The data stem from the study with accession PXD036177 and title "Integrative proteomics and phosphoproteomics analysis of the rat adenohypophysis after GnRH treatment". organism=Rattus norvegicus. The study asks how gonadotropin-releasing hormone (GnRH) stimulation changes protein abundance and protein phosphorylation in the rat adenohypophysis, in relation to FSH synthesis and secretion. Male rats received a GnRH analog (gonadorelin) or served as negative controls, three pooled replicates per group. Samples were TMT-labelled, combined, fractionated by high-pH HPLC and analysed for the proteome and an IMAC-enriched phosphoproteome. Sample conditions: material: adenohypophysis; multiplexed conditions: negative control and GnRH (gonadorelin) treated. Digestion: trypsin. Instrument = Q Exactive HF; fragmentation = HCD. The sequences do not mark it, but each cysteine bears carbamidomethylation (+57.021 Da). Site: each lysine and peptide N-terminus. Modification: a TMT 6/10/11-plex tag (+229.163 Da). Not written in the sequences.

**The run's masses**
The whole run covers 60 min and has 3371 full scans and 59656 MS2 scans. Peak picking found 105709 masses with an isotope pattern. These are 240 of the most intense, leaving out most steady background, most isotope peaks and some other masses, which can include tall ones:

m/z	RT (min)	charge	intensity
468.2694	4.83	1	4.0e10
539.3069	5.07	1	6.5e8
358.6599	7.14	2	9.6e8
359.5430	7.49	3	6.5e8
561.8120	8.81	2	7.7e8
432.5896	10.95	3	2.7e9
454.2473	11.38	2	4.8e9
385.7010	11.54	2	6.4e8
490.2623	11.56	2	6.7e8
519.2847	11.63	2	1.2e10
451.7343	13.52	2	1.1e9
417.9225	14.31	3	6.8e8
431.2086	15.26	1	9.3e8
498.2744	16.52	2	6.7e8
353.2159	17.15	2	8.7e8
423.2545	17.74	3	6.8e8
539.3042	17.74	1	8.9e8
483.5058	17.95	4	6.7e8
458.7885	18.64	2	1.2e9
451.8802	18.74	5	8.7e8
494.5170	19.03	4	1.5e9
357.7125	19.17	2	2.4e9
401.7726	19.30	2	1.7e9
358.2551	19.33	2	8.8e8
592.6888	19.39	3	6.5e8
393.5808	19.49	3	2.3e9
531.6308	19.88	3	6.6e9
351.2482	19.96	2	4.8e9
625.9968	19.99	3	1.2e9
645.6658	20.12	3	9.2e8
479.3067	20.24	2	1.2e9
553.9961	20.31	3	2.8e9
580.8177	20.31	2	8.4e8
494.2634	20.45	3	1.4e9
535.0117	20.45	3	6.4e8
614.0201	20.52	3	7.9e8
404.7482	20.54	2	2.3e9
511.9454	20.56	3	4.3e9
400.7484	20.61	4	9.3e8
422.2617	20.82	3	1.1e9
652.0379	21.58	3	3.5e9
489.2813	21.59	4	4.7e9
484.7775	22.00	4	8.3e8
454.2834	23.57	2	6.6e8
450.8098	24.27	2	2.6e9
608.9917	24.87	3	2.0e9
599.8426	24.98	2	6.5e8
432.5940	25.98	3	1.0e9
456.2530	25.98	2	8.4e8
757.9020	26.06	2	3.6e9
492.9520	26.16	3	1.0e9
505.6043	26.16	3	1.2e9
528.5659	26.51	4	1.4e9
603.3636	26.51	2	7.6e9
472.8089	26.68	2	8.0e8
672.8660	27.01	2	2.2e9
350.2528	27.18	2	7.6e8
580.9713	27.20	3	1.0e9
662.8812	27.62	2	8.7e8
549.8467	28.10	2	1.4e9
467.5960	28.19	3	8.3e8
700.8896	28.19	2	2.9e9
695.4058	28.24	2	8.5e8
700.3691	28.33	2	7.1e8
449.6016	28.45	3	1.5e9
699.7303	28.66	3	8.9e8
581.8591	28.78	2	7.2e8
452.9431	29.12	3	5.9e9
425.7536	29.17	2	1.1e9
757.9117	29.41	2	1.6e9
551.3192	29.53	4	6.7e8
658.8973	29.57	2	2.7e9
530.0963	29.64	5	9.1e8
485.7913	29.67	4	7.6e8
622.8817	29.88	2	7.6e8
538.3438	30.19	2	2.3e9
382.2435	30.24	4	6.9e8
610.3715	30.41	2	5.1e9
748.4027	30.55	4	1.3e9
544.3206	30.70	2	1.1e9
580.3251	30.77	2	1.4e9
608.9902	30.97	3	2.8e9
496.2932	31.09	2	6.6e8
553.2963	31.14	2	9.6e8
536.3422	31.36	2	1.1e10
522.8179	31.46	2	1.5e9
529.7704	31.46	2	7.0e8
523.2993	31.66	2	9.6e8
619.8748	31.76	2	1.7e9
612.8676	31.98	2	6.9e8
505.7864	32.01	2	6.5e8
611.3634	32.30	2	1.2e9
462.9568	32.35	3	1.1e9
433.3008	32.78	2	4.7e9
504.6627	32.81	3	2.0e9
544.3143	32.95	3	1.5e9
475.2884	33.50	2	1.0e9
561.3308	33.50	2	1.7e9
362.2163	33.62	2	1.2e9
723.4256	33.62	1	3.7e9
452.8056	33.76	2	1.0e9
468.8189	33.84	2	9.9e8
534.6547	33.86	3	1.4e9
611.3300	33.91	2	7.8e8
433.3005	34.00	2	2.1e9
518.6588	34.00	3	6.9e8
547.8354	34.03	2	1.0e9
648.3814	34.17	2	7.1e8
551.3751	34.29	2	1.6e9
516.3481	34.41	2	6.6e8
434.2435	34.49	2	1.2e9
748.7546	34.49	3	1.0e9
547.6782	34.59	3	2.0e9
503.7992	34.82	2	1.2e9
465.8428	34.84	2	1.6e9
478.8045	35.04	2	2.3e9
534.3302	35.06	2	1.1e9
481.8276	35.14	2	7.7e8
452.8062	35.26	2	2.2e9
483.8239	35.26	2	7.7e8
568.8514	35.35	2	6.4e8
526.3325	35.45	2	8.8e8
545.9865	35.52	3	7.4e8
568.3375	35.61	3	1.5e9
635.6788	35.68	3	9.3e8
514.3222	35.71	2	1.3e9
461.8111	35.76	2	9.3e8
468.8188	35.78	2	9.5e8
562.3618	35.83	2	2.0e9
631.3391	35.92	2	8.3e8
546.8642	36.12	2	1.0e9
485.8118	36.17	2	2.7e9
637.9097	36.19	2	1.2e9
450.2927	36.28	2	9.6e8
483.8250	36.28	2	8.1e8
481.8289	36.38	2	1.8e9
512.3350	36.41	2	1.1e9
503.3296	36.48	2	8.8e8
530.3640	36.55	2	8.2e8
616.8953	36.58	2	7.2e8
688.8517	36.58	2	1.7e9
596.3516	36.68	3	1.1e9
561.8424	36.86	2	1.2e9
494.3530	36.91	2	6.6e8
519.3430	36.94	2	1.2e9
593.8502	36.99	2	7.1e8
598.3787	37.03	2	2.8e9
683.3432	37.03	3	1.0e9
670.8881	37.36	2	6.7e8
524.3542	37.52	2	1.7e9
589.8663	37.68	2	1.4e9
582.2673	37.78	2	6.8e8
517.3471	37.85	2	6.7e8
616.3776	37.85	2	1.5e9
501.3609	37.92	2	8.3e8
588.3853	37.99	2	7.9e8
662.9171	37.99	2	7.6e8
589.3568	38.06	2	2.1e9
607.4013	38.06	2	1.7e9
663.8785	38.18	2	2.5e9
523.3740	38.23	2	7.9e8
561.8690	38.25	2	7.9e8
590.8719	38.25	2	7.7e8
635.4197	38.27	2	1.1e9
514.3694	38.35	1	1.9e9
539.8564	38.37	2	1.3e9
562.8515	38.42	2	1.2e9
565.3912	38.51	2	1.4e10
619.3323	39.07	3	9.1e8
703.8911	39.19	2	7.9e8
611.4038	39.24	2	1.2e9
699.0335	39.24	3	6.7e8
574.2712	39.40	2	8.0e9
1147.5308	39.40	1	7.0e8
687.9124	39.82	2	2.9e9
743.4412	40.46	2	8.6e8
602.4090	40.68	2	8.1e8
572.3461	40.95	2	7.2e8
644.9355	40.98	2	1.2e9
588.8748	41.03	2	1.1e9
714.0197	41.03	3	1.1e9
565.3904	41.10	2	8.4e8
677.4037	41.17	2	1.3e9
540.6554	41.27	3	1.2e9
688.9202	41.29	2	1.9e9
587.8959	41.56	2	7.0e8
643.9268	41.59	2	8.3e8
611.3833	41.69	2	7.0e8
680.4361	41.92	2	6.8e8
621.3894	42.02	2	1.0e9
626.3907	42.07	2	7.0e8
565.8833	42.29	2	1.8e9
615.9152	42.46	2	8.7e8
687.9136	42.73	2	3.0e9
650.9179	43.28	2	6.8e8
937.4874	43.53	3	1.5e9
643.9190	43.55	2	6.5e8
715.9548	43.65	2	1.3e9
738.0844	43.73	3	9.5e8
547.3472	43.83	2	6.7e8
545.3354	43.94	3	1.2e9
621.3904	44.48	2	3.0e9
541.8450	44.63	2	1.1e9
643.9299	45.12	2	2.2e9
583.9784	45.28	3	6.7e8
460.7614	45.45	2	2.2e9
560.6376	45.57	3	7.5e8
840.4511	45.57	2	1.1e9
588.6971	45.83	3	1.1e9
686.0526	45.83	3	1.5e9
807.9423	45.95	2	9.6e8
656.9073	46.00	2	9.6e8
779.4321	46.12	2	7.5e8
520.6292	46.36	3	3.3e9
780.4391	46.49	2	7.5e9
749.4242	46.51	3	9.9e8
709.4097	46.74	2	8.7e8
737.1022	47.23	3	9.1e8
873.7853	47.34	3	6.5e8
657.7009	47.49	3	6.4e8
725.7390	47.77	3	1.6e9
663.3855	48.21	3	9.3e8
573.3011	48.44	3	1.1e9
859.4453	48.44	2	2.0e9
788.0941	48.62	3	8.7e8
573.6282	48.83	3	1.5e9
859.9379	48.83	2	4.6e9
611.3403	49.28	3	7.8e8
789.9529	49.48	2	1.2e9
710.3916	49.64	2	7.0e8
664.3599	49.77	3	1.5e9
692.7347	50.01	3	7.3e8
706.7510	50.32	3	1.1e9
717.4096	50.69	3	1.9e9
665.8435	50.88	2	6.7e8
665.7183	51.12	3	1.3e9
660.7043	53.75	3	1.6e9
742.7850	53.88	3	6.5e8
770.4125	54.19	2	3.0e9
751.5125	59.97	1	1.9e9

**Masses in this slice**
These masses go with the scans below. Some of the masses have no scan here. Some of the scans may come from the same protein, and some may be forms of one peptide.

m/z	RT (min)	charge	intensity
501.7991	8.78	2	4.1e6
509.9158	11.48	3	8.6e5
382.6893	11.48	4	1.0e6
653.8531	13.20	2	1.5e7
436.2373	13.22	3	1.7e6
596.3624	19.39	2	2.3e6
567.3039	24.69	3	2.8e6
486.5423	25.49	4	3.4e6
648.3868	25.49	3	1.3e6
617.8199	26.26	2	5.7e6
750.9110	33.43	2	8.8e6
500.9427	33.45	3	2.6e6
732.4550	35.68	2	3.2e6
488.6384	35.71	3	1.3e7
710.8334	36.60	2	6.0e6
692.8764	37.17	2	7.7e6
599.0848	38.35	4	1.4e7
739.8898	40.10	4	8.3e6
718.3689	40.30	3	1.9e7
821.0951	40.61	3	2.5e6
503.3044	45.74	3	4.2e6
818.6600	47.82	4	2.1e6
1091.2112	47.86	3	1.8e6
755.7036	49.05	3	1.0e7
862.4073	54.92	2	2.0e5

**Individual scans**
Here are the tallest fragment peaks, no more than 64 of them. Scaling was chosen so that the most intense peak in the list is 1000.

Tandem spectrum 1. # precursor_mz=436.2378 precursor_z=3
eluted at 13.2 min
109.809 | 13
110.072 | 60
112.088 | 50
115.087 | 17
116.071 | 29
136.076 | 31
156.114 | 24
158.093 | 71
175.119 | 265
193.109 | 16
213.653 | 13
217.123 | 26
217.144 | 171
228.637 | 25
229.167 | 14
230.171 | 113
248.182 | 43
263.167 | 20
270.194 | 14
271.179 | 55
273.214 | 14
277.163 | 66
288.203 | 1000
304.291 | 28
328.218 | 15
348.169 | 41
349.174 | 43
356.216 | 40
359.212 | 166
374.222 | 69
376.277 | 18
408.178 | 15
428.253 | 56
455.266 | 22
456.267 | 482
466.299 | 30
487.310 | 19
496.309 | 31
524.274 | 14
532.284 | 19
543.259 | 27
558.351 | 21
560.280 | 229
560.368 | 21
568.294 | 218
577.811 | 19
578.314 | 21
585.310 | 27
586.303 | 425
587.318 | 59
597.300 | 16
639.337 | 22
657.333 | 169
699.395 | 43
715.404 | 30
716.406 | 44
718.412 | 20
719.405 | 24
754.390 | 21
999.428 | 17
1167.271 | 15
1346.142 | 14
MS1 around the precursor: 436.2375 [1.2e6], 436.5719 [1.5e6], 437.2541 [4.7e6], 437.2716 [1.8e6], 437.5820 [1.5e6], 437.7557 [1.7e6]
Candidates, best first:
1. EPPPPPSSNR: confident, 99%
Fragment ions: {"112.088": "imm. R-NH3", "158.093": "y1-NH3", "175.119": "y1", "230.171": "whole tag", "359.212": "b1", "456.267": "b2", "543.259": "y5-NH3", "560.280": "y5", "657.333": "y6", "754.390": "y7"}

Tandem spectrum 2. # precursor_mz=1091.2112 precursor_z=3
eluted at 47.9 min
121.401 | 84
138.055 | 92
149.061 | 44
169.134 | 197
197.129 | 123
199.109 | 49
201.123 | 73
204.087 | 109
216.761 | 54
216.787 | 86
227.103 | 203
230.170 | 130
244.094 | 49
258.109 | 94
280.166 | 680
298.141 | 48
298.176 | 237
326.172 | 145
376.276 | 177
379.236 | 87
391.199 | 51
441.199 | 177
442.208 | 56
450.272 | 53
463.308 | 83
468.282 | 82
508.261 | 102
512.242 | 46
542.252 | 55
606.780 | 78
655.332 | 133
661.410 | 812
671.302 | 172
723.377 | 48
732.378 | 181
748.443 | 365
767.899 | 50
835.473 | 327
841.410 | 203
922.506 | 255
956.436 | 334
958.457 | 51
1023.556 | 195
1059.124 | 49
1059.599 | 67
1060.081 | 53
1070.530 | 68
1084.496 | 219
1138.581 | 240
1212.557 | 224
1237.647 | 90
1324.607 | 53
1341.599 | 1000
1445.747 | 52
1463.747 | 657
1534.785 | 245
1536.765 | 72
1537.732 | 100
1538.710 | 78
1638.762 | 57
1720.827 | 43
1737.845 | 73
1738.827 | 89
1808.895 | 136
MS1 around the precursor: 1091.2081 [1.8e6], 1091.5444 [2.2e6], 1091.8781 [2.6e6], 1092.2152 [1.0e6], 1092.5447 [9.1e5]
Candidates, best first:
1. YDFWDQQEPVTVAPEVDTSSSPTSK: confident, 99%
Fragment ions: {"169.134": "internal PV-CO", "197.129": "internal PV", "199.109": "internal PT", "201.123": "internal VT", "227.103": "internal EP", "230.170": "whole tag", "244.094": "internal DQ", "258.109": "internal QE", "280.166": "internal PVT-H2O", "298.141": "internal APE", "298.176": "internal PVT", "326.172": "internal EPV", "376.276": "y1", "441.199": "internal PEVD", "463.308": "y2", "468.282": "internal PVTVA", "508.261": "b2", "655.332": "b3", "661.410": "y4", "723.377": "y12-H2O++", "732.378": "y12++", "748.443": "y5", "767.899": "y13++", "835.473": "y6", "841.410": "b4", "922.506": "y7", "956.436": "b5", "1023.556": "y8", "1084.496": "b6", "1138.581": "y9", "1212.557": "b7", "1237.647": "y10", "1341.599": "b8", "1445.747": "y12-H2O", "1463.747": "y12", "1534.785": "y13", "1537.732": "b10", "1638.762": "b11", "1737.845": "b12"}

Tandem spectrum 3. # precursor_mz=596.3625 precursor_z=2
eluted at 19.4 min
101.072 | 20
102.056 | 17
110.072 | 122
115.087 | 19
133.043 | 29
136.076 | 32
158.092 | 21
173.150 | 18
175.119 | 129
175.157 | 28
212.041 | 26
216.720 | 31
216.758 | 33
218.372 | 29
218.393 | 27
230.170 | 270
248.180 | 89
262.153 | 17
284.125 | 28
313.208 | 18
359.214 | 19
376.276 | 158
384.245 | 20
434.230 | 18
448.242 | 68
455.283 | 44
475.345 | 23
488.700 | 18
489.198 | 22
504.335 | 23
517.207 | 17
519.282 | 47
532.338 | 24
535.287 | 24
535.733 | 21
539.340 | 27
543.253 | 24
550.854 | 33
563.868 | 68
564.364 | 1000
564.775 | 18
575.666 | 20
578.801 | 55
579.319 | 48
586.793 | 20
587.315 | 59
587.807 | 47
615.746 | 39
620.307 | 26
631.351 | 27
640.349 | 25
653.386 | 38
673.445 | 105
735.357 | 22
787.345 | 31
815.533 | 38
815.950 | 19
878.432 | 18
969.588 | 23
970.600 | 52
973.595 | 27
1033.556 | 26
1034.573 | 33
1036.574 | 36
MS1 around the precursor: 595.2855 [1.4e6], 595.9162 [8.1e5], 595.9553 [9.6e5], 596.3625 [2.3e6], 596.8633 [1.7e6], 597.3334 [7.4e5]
Candidates, best first:
1. M(ox)AAPTVK: probable, 90%
Fragment ions: {"230.170": "whole tag", "376.276": "y1", "384.245": "b2-CH4SO", "448.242": "b2", "455.283": "b3-CH4SO", "475.345": "y2", "519.282": "b3", "564.364": "p-CH4SO++", "653.386": "b5-CH4SO", "673.445": "y4"}

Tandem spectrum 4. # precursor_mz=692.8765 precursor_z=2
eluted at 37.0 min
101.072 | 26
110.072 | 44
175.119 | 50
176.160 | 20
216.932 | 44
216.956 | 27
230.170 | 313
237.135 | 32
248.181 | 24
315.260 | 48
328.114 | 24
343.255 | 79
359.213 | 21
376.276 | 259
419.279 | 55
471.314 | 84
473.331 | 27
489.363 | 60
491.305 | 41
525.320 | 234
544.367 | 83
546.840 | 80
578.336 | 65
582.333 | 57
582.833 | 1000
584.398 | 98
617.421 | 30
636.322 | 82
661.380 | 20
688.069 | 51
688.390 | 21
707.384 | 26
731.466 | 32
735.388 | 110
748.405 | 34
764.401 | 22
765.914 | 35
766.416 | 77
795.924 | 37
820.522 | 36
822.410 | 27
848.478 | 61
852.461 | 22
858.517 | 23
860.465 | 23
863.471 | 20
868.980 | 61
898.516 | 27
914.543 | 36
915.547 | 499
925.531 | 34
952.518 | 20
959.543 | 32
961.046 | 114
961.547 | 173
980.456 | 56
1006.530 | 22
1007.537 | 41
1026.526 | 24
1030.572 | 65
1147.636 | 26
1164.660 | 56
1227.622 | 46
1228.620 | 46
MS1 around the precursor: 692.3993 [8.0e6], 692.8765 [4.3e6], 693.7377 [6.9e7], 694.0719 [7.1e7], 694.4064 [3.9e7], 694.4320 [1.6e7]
Candidates, best first:
1. EYVNIQSFR: probable, 90%
Fragment ions: {"101.072": "imm. Q", "175.119": "y1", "230.170": "whole tag", "359.213": "b1", "735.388": "b4", "764.401": "y6", "848.478": "b5", "863.471": "y7", "1026.526": "y8"}
Probable co-eluting peptide: IQIPRPDDPSNQIK, charge 3, m/z 693.74; its peaks: y1 376.276, b2 471.314, b3 584.398, y3 617.421, y4 731.466, y6 915.547, y7 1030.572, b8 1164.660

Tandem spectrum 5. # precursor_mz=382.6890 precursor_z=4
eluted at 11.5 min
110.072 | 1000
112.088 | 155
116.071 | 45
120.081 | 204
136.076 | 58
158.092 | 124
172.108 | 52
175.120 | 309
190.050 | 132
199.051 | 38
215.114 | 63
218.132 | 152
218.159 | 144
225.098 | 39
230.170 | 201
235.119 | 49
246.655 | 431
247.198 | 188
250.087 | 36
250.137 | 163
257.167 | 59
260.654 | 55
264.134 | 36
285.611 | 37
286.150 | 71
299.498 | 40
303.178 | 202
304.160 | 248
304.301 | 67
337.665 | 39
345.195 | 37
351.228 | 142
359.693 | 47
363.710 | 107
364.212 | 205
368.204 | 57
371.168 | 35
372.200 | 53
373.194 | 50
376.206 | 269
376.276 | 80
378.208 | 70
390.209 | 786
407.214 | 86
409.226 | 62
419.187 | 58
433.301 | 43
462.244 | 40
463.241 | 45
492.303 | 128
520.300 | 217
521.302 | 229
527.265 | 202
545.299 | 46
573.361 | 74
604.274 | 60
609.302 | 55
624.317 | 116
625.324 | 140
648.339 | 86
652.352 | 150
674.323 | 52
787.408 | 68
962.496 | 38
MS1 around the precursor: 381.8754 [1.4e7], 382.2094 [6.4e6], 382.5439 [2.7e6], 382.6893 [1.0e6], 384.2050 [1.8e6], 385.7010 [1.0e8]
Candidates, best first:
1. CHFIHNADER: confident, 99%
Fragment ions: {"110.072": "imm. H", "112.088": "imm. R-NH3", "120.081": "imm. F", "158.092": "y1-NH3", "175.120": "y1", "230.170": "whole tag", "264.134": "b2++", "286.150": "y2-H2O", "304.160": "y2", "337.665": "b3++", "371.168": "y6++", "419.187": "y3", "527.265": "b2", "604.274": "y5", "674.323": "b3", "787.408": "b4"}

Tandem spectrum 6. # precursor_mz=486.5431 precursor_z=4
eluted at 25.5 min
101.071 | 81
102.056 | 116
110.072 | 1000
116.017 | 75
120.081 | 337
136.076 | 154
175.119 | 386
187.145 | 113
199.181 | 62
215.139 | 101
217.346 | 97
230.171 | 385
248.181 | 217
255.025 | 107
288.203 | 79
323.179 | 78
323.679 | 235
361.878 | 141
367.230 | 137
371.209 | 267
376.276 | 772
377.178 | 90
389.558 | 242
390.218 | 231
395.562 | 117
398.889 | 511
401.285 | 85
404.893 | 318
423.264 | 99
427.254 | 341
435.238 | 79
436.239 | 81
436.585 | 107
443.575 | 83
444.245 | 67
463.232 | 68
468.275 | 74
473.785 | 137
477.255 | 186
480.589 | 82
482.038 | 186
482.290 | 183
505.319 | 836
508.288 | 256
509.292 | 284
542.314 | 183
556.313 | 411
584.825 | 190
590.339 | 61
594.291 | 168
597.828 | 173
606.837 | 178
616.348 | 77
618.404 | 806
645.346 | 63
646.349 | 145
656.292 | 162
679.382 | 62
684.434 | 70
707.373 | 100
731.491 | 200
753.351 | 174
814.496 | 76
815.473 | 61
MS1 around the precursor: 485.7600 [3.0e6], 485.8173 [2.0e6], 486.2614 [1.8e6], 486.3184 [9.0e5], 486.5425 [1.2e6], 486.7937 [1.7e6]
Candidates, best first:
1. KEEEHTLLEK: probable, 95%
Fragment ions: {"102.056": "imm. E", "110.072": "imm. H", "187.145": "internal TL-CO", "215.139": "internal TL", "230.171": "whole tag", "371.209": "b5+++", "376.276": "y1", "404.893": "b6+++", "423.264": "b3++", "482.038": "p-H2O++++", "482.290": "p-NH3++++", "505.319": "y2", "556.313": "b5++", "597.828": "b6-H2O++", "606.837": "b6++", "618.404": "y3", "731.491": "y4"}

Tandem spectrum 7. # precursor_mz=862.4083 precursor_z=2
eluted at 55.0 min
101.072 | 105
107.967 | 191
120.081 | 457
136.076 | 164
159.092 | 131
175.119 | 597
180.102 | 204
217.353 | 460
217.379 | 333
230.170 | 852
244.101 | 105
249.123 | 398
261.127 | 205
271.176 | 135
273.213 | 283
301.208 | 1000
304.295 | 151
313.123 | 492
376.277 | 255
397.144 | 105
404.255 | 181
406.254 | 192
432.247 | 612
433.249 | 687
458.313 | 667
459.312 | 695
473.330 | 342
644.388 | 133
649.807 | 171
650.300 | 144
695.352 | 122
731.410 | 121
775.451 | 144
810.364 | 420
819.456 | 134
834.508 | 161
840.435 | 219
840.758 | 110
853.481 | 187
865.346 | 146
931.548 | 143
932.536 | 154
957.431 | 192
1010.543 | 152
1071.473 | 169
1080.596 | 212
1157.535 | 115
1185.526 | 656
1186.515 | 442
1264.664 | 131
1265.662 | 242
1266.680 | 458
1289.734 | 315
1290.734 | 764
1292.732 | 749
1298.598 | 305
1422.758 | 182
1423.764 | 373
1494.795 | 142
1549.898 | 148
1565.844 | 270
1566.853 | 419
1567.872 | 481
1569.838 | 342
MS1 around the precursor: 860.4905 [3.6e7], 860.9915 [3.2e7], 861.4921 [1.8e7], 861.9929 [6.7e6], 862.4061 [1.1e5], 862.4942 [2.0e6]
Candidates, best first: none found

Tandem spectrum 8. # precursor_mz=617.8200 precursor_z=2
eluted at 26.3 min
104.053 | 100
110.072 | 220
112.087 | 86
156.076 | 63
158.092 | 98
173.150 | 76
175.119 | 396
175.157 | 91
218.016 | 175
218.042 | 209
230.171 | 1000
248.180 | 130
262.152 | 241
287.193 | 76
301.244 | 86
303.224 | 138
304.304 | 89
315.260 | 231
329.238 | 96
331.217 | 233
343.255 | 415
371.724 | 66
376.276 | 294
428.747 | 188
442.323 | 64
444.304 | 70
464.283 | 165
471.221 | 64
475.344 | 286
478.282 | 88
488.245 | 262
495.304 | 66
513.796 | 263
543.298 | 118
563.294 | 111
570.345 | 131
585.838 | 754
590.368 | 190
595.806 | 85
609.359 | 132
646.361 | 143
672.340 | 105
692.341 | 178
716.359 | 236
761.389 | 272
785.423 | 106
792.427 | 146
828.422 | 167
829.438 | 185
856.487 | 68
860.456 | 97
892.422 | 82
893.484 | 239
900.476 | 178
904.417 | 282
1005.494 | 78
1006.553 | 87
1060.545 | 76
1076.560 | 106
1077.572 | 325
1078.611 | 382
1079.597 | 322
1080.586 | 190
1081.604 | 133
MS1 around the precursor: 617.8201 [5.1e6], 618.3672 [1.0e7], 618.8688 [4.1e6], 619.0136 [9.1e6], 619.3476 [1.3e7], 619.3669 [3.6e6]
Candidates, best first:
1. TPDEIMSGR: likely, 65%
Fragment ions: {"104.053": "imm. M", "112.087": "imm. R-NH3", "158.092": "y1-NH3", "175.119": "y1", "230.171": "whole tag", "303.224": "a1", "331.217": "b1", "543.298": "b3", "563.294": "y5", "672.340": "b4", "692.341": "y6", "785.423": "b5", "904.417": "y8"}

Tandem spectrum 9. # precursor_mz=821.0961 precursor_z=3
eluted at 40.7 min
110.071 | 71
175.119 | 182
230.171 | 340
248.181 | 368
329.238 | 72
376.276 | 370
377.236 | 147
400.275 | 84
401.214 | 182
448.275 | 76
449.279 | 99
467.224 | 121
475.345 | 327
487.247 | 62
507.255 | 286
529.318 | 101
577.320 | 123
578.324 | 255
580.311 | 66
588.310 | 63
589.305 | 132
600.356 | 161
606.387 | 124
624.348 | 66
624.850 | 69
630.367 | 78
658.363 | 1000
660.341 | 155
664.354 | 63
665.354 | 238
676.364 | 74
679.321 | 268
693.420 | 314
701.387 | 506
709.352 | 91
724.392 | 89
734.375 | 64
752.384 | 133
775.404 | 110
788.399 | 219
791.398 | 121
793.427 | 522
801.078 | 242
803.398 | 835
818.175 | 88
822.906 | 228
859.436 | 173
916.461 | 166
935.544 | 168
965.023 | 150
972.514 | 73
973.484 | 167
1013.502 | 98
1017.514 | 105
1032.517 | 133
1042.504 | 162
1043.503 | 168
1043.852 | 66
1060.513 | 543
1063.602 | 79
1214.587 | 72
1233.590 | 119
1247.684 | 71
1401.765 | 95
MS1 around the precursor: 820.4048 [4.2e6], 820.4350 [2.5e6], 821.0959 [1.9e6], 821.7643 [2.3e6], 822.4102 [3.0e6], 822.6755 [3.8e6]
Candidates, best first:
1. TEEAQQGSPGPSGALESMVK: confident, 99%
Fragment ions: {"230.171": "whole tag", "376.276": "y1", "467.224": "internal PGPSGA", "475.345": "y2", "589.305": "b3", "606.387": "y3", "624.348": "y10++", "624.850": "y10++ iso1", "660.341": "b4", "693.420": "y4", "701.387": "y12++", "788.399": "b5", "916.461": "b6", "935.544": "y6", "973.484": "b7", "1032.517": "a8", "1042.504": "b8-H2O", "1043.503": "b8-H2O iso1", "1060.513": "b8", "1063.602": "y8", "1214.587": "b10", "1247.684": "y10", "1401.765": "y12"}

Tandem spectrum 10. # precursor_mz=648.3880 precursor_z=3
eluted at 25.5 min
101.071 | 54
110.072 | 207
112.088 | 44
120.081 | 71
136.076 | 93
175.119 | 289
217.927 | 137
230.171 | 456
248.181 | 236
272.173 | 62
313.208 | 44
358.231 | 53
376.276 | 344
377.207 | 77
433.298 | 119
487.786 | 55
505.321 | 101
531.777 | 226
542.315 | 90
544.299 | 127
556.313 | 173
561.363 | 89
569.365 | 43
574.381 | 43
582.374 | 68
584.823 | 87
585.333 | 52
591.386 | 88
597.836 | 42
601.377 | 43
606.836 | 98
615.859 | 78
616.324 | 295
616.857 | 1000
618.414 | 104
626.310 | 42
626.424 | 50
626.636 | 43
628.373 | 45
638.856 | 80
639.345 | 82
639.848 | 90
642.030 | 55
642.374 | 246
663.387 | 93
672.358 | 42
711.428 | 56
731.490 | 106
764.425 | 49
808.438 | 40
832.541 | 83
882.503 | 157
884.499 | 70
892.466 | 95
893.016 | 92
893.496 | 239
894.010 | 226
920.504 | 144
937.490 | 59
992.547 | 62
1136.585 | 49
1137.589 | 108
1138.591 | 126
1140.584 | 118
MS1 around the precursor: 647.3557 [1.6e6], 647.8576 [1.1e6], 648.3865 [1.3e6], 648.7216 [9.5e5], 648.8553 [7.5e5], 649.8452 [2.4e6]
Same neutral mass as scan 6, at another charge and at about the same time. The peaks in common include that scan's b5++, b6++, y1, y2, y3 and y4.
Candidates, best first:
1. KEEEHTLLEK: confident, 99%
Fragment ions: {"110.072": "imm. H", "230.171": "whole tag", "376.276": "y1", "487.786": "b4++", "505.321": "y2", "556.313": "b5++", "597.836": "b6-H2O++", "601.377": "y3-NH3", "606.836": "b6++", "618.414": "y3", "642.374": "p-H2O+++", "663.387": "b7++", "731.490": "y4", "832.541": "y5"}

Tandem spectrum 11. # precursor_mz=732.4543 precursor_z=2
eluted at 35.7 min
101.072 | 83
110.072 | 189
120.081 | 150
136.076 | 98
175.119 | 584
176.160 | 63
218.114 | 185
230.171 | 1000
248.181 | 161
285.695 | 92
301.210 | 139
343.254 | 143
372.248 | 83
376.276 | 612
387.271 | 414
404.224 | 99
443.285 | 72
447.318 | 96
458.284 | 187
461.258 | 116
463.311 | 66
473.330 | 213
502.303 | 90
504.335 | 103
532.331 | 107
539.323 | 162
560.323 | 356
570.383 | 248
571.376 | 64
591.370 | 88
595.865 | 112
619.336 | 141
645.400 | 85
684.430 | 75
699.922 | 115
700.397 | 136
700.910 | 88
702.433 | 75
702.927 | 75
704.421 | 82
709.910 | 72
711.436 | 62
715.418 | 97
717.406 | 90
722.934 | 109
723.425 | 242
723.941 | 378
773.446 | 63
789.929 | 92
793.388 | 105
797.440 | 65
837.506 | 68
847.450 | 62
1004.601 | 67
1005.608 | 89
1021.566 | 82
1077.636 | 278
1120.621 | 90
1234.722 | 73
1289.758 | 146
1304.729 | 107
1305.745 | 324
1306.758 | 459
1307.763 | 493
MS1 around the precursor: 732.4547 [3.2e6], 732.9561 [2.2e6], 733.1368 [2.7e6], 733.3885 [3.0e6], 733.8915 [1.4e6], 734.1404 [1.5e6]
Candidates, best first:
1. KVFEDIVR: probable, 95%
Fragment ions: {"120.081": "imm. F", "175.119": "y1", "230.171": "whole tag", "387.271": "y3", "502.303": "y4", "539.323": "b5++", "595.865": "b6++", "645.400": "b7++", "723.941": "p-NH3++", "1077.636": "b5"}

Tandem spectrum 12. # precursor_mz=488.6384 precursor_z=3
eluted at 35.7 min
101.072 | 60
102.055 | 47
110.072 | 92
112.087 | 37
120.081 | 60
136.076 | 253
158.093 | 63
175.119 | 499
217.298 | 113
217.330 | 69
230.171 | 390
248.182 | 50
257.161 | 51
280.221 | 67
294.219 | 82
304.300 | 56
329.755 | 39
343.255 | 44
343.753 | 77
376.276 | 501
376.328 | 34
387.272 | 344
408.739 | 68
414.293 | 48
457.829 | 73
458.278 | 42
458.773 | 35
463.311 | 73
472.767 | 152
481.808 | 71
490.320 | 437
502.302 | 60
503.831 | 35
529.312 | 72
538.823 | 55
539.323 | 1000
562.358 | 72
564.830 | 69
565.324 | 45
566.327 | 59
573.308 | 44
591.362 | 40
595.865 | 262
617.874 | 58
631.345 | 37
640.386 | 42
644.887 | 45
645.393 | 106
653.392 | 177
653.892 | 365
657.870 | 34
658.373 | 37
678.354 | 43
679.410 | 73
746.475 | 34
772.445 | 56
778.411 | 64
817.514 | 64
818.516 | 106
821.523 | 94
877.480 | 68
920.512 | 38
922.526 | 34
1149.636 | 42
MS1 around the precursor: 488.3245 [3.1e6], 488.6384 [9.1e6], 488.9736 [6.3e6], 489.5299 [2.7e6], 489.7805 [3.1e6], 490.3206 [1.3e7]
The same neutral mass as scan 11, at another charge and at about the same time. Recurring here: scan 11's b5++, b6++, b7++, y1, y3 and y4.
Candidates, best first:
1. KVFEDIVR: confident, 99%
Fragment ions: {"102.055": "imm. E", "112.087": "imm. R-NH3", "120.081": "imm. F", "158.093": "y1-NH3", "175.119": "y1", "230.171": "whole tag", "257.161": "y2-NH3", "294.219": "b1++", "343.753": "b2++", "387.272": "y3", "481.808": "b4++", "502.302": "y4", "539.323": "b5++", "595.865": "b6++", "631.345": "y5", "645.393": "b7++", "778.411": "y6", "877.480": "y7"}

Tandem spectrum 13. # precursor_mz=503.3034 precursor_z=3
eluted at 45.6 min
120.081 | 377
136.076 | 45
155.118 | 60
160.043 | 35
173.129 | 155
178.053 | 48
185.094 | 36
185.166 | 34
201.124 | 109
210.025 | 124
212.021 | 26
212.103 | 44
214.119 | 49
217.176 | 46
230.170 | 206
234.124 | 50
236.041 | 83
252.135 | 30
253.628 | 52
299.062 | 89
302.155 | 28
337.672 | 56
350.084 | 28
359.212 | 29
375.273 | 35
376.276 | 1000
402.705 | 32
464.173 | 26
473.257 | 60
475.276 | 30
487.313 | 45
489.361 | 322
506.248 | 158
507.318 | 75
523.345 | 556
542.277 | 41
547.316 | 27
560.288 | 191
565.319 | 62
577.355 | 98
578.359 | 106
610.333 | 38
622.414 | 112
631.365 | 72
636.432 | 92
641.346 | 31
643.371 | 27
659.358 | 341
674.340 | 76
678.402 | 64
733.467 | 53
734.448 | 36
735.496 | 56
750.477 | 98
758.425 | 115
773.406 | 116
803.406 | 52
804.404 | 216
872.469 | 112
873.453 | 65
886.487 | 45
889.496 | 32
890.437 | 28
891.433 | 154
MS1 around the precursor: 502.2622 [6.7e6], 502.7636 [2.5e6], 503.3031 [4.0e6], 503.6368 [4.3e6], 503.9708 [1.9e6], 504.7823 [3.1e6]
Candidates, best first:
1. EM(ox)PAVLVFK: probable, 95%
Fragment ions: {"120.081": "imm. F", "230.170": "whole tag", "359.212": "b1", "376.276": "y1", "506.248": "b2", "523.345": "y2", "622.414": "y3", "674.340": "b4", "735.496": "y4", "773.406": "b5", "886.487": "b6"}

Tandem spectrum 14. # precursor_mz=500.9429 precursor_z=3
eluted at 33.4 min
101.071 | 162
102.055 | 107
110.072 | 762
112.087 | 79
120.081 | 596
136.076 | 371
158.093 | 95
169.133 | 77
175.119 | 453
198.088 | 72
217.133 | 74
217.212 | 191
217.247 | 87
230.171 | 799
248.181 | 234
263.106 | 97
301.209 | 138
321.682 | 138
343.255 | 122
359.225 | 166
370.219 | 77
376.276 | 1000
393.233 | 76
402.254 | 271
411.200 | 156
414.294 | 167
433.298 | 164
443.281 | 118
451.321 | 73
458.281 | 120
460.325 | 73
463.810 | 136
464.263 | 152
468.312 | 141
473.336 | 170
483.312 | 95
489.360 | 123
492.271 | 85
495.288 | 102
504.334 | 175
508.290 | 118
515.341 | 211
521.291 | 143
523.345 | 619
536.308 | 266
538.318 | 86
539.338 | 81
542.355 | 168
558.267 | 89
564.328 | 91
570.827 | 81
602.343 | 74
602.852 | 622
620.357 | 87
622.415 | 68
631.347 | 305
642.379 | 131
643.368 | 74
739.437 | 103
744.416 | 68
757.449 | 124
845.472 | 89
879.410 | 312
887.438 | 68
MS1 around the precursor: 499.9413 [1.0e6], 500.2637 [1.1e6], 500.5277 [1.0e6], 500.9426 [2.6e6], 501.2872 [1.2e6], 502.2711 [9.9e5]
Candidates, best first:
1. YAGQDDVFK: confident, 99%
Fragment ions: {"101.071": "imm. Q", "120.081": "imm. F", "136.076": "imm. Y", "230.171": "whole tag", "376.276": "y1", "393.233": "b1", "464.263": "b2", "521.291": "b3", "523.345": "y2", "622.415": "y3", "631.347": "b4-H2O", "879.410": "b6"}

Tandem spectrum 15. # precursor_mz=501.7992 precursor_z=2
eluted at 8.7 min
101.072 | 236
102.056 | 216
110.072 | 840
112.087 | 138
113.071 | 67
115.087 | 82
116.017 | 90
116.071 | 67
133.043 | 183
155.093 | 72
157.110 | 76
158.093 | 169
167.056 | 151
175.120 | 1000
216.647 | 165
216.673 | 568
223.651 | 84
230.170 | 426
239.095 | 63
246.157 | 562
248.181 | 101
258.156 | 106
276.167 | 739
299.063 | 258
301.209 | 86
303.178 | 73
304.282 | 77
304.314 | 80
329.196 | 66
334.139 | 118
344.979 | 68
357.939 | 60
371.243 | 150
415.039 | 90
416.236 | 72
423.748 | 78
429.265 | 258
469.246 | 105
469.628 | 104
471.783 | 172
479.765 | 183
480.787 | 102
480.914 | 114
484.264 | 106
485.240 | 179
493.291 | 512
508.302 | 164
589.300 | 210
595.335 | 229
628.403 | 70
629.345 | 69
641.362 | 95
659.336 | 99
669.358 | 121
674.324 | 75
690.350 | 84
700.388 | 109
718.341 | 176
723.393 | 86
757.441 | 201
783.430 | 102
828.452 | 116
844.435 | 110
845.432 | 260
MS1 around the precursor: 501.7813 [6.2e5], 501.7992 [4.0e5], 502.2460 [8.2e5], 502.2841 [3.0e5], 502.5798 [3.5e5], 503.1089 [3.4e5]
Candidates, best first: no confident match

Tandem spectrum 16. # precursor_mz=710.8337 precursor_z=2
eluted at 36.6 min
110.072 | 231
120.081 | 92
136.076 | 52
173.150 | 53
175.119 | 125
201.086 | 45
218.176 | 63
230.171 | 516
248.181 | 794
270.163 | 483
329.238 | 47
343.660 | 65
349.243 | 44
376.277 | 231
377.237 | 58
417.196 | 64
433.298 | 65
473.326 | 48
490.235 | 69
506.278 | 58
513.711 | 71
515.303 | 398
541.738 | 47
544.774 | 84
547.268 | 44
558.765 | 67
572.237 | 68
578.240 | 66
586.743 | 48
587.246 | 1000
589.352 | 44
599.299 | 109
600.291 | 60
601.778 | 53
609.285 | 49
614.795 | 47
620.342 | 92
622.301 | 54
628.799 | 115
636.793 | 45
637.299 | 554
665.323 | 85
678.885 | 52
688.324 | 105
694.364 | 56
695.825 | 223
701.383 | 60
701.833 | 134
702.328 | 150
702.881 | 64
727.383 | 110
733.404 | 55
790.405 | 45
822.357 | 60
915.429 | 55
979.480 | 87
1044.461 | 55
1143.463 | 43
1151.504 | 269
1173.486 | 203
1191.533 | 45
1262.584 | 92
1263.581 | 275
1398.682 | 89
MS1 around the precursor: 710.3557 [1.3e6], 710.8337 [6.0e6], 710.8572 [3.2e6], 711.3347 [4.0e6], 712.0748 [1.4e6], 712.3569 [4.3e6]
Candidates, best first: no peptide assigned

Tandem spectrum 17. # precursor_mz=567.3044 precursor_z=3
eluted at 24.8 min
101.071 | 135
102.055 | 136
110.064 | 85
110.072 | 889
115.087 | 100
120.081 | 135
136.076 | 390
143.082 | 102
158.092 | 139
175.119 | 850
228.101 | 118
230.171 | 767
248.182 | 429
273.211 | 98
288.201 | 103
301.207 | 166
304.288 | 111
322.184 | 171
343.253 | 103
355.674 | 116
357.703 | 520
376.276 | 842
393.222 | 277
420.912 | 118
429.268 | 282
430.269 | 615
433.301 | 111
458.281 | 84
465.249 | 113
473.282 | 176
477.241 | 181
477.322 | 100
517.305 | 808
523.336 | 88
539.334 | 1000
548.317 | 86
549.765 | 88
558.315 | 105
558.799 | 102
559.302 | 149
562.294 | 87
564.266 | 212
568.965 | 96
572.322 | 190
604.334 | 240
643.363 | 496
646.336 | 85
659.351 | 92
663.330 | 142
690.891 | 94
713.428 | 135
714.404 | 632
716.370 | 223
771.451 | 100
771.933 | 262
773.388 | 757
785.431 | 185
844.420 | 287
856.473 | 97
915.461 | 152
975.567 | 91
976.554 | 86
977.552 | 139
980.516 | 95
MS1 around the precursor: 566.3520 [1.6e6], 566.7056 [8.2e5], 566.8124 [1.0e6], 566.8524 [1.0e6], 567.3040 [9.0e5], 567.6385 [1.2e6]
Candidates, best first:
1. AEAAAAAAAGGGEGLQR: confident, 99%
Fragment ions: {"101.071": "imm. Q", "102.055": "imm. E", "158.092": "y1-NH3", "175.119": "y1", "230.171": "whole tag", "273.211": "a1", "301.207": "b1", "473.282": "y4", "572.322": "b4", "643.363": "b5", "659.351": "y6", "714.404": "b6", "716.370": "y7", "773.388": "y8", "785.431": "b7", "844.420": "y9", "856.473": "b8", "915.461": "y10"}

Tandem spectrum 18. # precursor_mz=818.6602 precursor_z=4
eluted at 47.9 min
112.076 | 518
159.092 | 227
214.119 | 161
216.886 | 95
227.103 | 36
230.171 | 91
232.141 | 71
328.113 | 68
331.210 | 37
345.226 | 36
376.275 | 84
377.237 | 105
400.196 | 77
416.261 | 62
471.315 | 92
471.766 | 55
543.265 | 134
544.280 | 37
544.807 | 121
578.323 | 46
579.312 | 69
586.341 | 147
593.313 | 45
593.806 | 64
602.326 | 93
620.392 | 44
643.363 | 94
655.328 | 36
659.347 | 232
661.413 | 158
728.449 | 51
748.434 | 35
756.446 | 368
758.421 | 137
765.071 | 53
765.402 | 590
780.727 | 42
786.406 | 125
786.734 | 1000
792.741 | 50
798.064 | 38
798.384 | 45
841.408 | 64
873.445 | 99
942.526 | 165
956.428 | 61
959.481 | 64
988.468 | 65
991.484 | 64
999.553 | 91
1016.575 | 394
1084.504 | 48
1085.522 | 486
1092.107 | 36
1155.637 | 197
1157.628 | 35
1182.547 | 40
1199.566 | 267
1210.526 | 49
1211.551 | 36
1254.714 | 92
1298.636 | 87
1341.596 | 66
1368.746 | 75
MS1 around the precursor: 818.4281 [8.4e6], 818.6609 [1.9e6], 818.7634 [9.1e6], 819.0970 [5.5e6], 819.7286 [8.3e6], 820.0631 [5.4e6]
Same neutral mass as scan 2, at another charge and at about the same time. The peaks in common include scan 2's b3, b4, b5, b6, b8, y1, y4 and y5.
Candidates, best first:
1. YDFWDQQEPVTVAPEVDTSSSPTSK: probable, 90%
Fragment ions: {"159.092": "imm. W", "230.171": "whole tag", "331.210": "y4++", "376.275": "y1", "655.328": "b3", "661.413": "y4", "748.434": "y5", "841.408": "b4", "956.428": "b5", "1084.504": "b6", "1341.596": "b8"}

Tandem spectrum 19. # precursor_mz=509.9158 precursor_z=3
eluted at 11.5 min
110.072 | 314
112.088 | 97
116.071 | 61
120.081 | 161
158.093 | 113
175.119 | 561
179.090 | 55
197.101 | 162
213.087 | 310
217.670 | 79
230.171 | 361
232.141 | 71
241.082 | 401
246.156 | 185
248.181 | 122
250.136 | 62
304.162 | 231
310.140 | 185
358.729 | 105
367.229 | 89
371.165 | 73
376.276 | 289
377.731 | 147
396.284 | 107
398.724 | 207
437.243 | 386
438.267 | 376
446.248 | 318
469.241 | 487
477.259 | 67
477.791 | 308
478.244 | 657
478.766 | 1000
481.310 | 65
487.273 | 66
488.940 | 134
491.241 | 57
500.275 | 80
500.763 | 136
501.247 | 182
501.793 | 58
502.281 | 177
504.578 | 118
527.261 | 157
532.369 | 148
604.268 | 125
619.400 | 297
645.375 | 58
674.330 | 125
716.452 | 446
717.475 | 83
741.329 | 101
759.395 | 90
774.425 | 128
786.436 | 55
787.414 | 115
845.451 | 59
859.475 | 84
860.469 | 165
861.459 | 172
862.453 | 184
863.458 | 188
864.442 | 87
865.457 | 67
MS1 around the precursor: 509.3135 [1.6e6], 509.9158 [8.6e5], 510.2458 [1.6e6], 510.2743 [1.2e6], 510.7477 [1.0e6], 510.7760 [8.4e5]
Same neutral mass as scan 5, in a different charge state and at about the same time. Recurring here: scan 5's b2, b3, b4, y1, y2, y5 and y6++.
Candidates, best first:
1. CHFIHNADER: confident, 98%
Fragment ions: {"110.072": "imm. H", "112.088": "imm. R-NH3", "120.081": "imm. F", "158.093": "y1-NH3", "175.119": "y1", "230.171": "whole tag", "304.162": "y2", "371.165": "y6++", "501.247": "y8++", "527.261": "b2", "604.268": "y5", "674.330": "b3", "741.329": "y6", "787.414": "b4"}

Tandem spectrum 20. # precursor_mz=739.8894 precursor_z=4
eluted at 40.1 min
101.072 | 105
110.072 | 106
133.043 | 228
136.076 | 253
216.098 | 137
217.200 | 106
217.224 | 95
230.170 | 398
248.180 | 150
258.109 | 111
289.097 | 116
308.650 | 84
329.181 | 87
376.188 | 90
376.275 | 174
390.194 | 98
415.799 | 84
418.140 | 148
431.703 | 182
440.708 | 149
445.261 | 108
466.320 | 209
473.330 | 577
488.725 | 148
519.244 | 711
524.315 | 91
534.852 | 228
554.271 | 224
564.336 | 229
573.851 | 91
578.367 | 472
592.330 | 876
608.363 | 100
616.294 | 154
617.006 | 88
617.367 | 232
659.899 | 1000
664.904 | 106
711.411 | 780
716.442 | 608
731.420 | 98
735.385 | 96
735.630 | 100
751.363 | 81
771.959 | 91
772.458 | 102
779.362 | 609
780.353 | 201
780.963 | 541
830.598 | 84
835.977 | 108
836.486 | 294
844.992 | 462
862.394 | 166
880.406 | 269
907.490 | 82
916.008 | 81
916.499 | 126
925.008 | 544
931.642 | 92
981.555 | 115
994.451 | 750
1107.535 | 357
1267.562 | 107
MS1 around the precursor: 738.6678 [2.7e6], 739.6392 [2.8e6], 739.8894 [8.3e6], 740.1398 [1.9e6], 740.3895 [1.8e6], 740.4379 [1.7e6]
Candidates, best first:
1. CEPYTNLCQEIYSHTKPK with an M+1 precursor: confident, 99%
Fragment ions: {"101.072": "imm. Q", "110.072": "imm. H", "133.043": "imm. C(cam)", "136.076": "imm. Y", "216.098": "internal TN", "230.170": "whole tag", "258.109": "internal QE", "289.097": "internal CQ", "329.181": "internal TNL", "376.275": "y1", "415.799": "y3++", "418.140": "internal CQE", "466.320": "y4++", "473.330": "y2", "519.244": "b2", "534.852": "y5++", "578.367": "y6++", "616.294": "b3", "617.006": "y11+++", "659.899": "y7++", "716.442": "y8++", "735.385": "p-NH3++++", "735.630": "p-NH3++++ iso1", "751.363": "a4", "771.959": "y9-H2O++", "772.458": "y9-NH3++", "779.362": "b4", "780.963": "y9++", "830.598": "y3", "835.977": "y10-H2O++", "836.486": "y10-NH3++", "844.992": "y10++", "862.394": "b5-H2O", "880.406": "b5", "916.008": "y11-H2O++", "916.499": "y11-NH3++", "925.008": "y11++", "931.642": "y4", "981.555": "y12++", "994.451": "b6", "1107.535": "b7", "1267.562": "b8"}

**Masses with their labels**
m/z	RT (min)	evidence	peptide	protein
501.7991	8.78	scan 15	unknown	-
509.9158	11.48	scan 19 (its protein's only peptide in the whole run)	CHFIHNADER	Zfp36l2 (rests on one peptide)
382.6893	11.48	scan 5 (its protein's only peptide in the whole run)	CHFIHNADER	Zfp36l2 (rests on one peptide)
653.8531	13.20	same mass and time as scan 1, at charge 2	EPPPPPSSNR	Ocrl
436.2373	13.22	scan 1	EPPPPPSSNR	Ocrl
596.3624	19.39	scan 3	M(ox)AAPTVK	Kif13b
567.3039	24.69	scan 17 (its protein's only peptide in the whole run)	AEAAAAAAAGGGEGLQR	Adcy2 (rests on one peptide)
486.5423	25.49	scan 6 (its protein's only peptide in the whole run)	KEEEHTLLEK	Nphp1 (rests on one peptide)
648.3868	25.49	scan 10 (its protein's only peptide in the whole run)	KEEEHTLLEK	Nphp1 (rests on one peptide)
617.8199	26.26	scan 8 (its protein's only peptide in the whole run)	TPDEIMSGR (uncertain)	Etv6, if the peptide is right (rests on one peptide)
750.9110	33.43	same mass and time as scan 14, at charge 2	YAGQDDVFK	Kif13b
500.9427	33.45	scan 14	YAGQDDVFK	Kif13b
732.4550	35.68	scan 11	KVFEDIVR	Ocrl
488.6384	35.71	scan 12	KVFEDIVR	Ocrl
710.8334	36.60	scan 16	unknown	-
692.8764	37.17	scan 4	EYVNIQSFR	Ocrl
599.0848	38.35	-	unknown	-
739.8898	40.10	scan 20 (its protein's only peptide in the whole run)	CEPYTNLCQEIYSHTKPK with an M+1 precursor	Apoo (rests on one peptide)
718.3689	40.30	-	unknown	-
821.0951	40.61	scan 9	TEEAQQGSPGPSGALESMVK	Kif13b
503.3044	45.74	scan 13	EM(ox)PAVLVFK	Tmx3
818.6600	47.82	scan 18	YDFWDQQEPVTVAPEVDTSSSPTSK	Kif13b
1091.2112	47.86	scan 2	YDFWDQQEPVTVAPEVDTSSSPTSK	Kif13b
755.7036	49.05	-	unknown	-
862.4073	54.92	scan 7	unknown	-

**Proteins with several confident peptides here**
- Scans 1, 4, 11 and 12: 3 peptides of Inositol polyphosphate 5-phosphatase OCRL (Ocrl, D3ZGS3). These scans cover residues 178-187, 234-242 and 546-553 of its 902 residues.
- Scans 2, 3, 9, 14 and 18: 4 peptides of Kinesin family member 13B (Kif13b, A0ABK0LK29). These scans cover residues 147-155, 966-990 and 1574-1600 of its 1917 residues.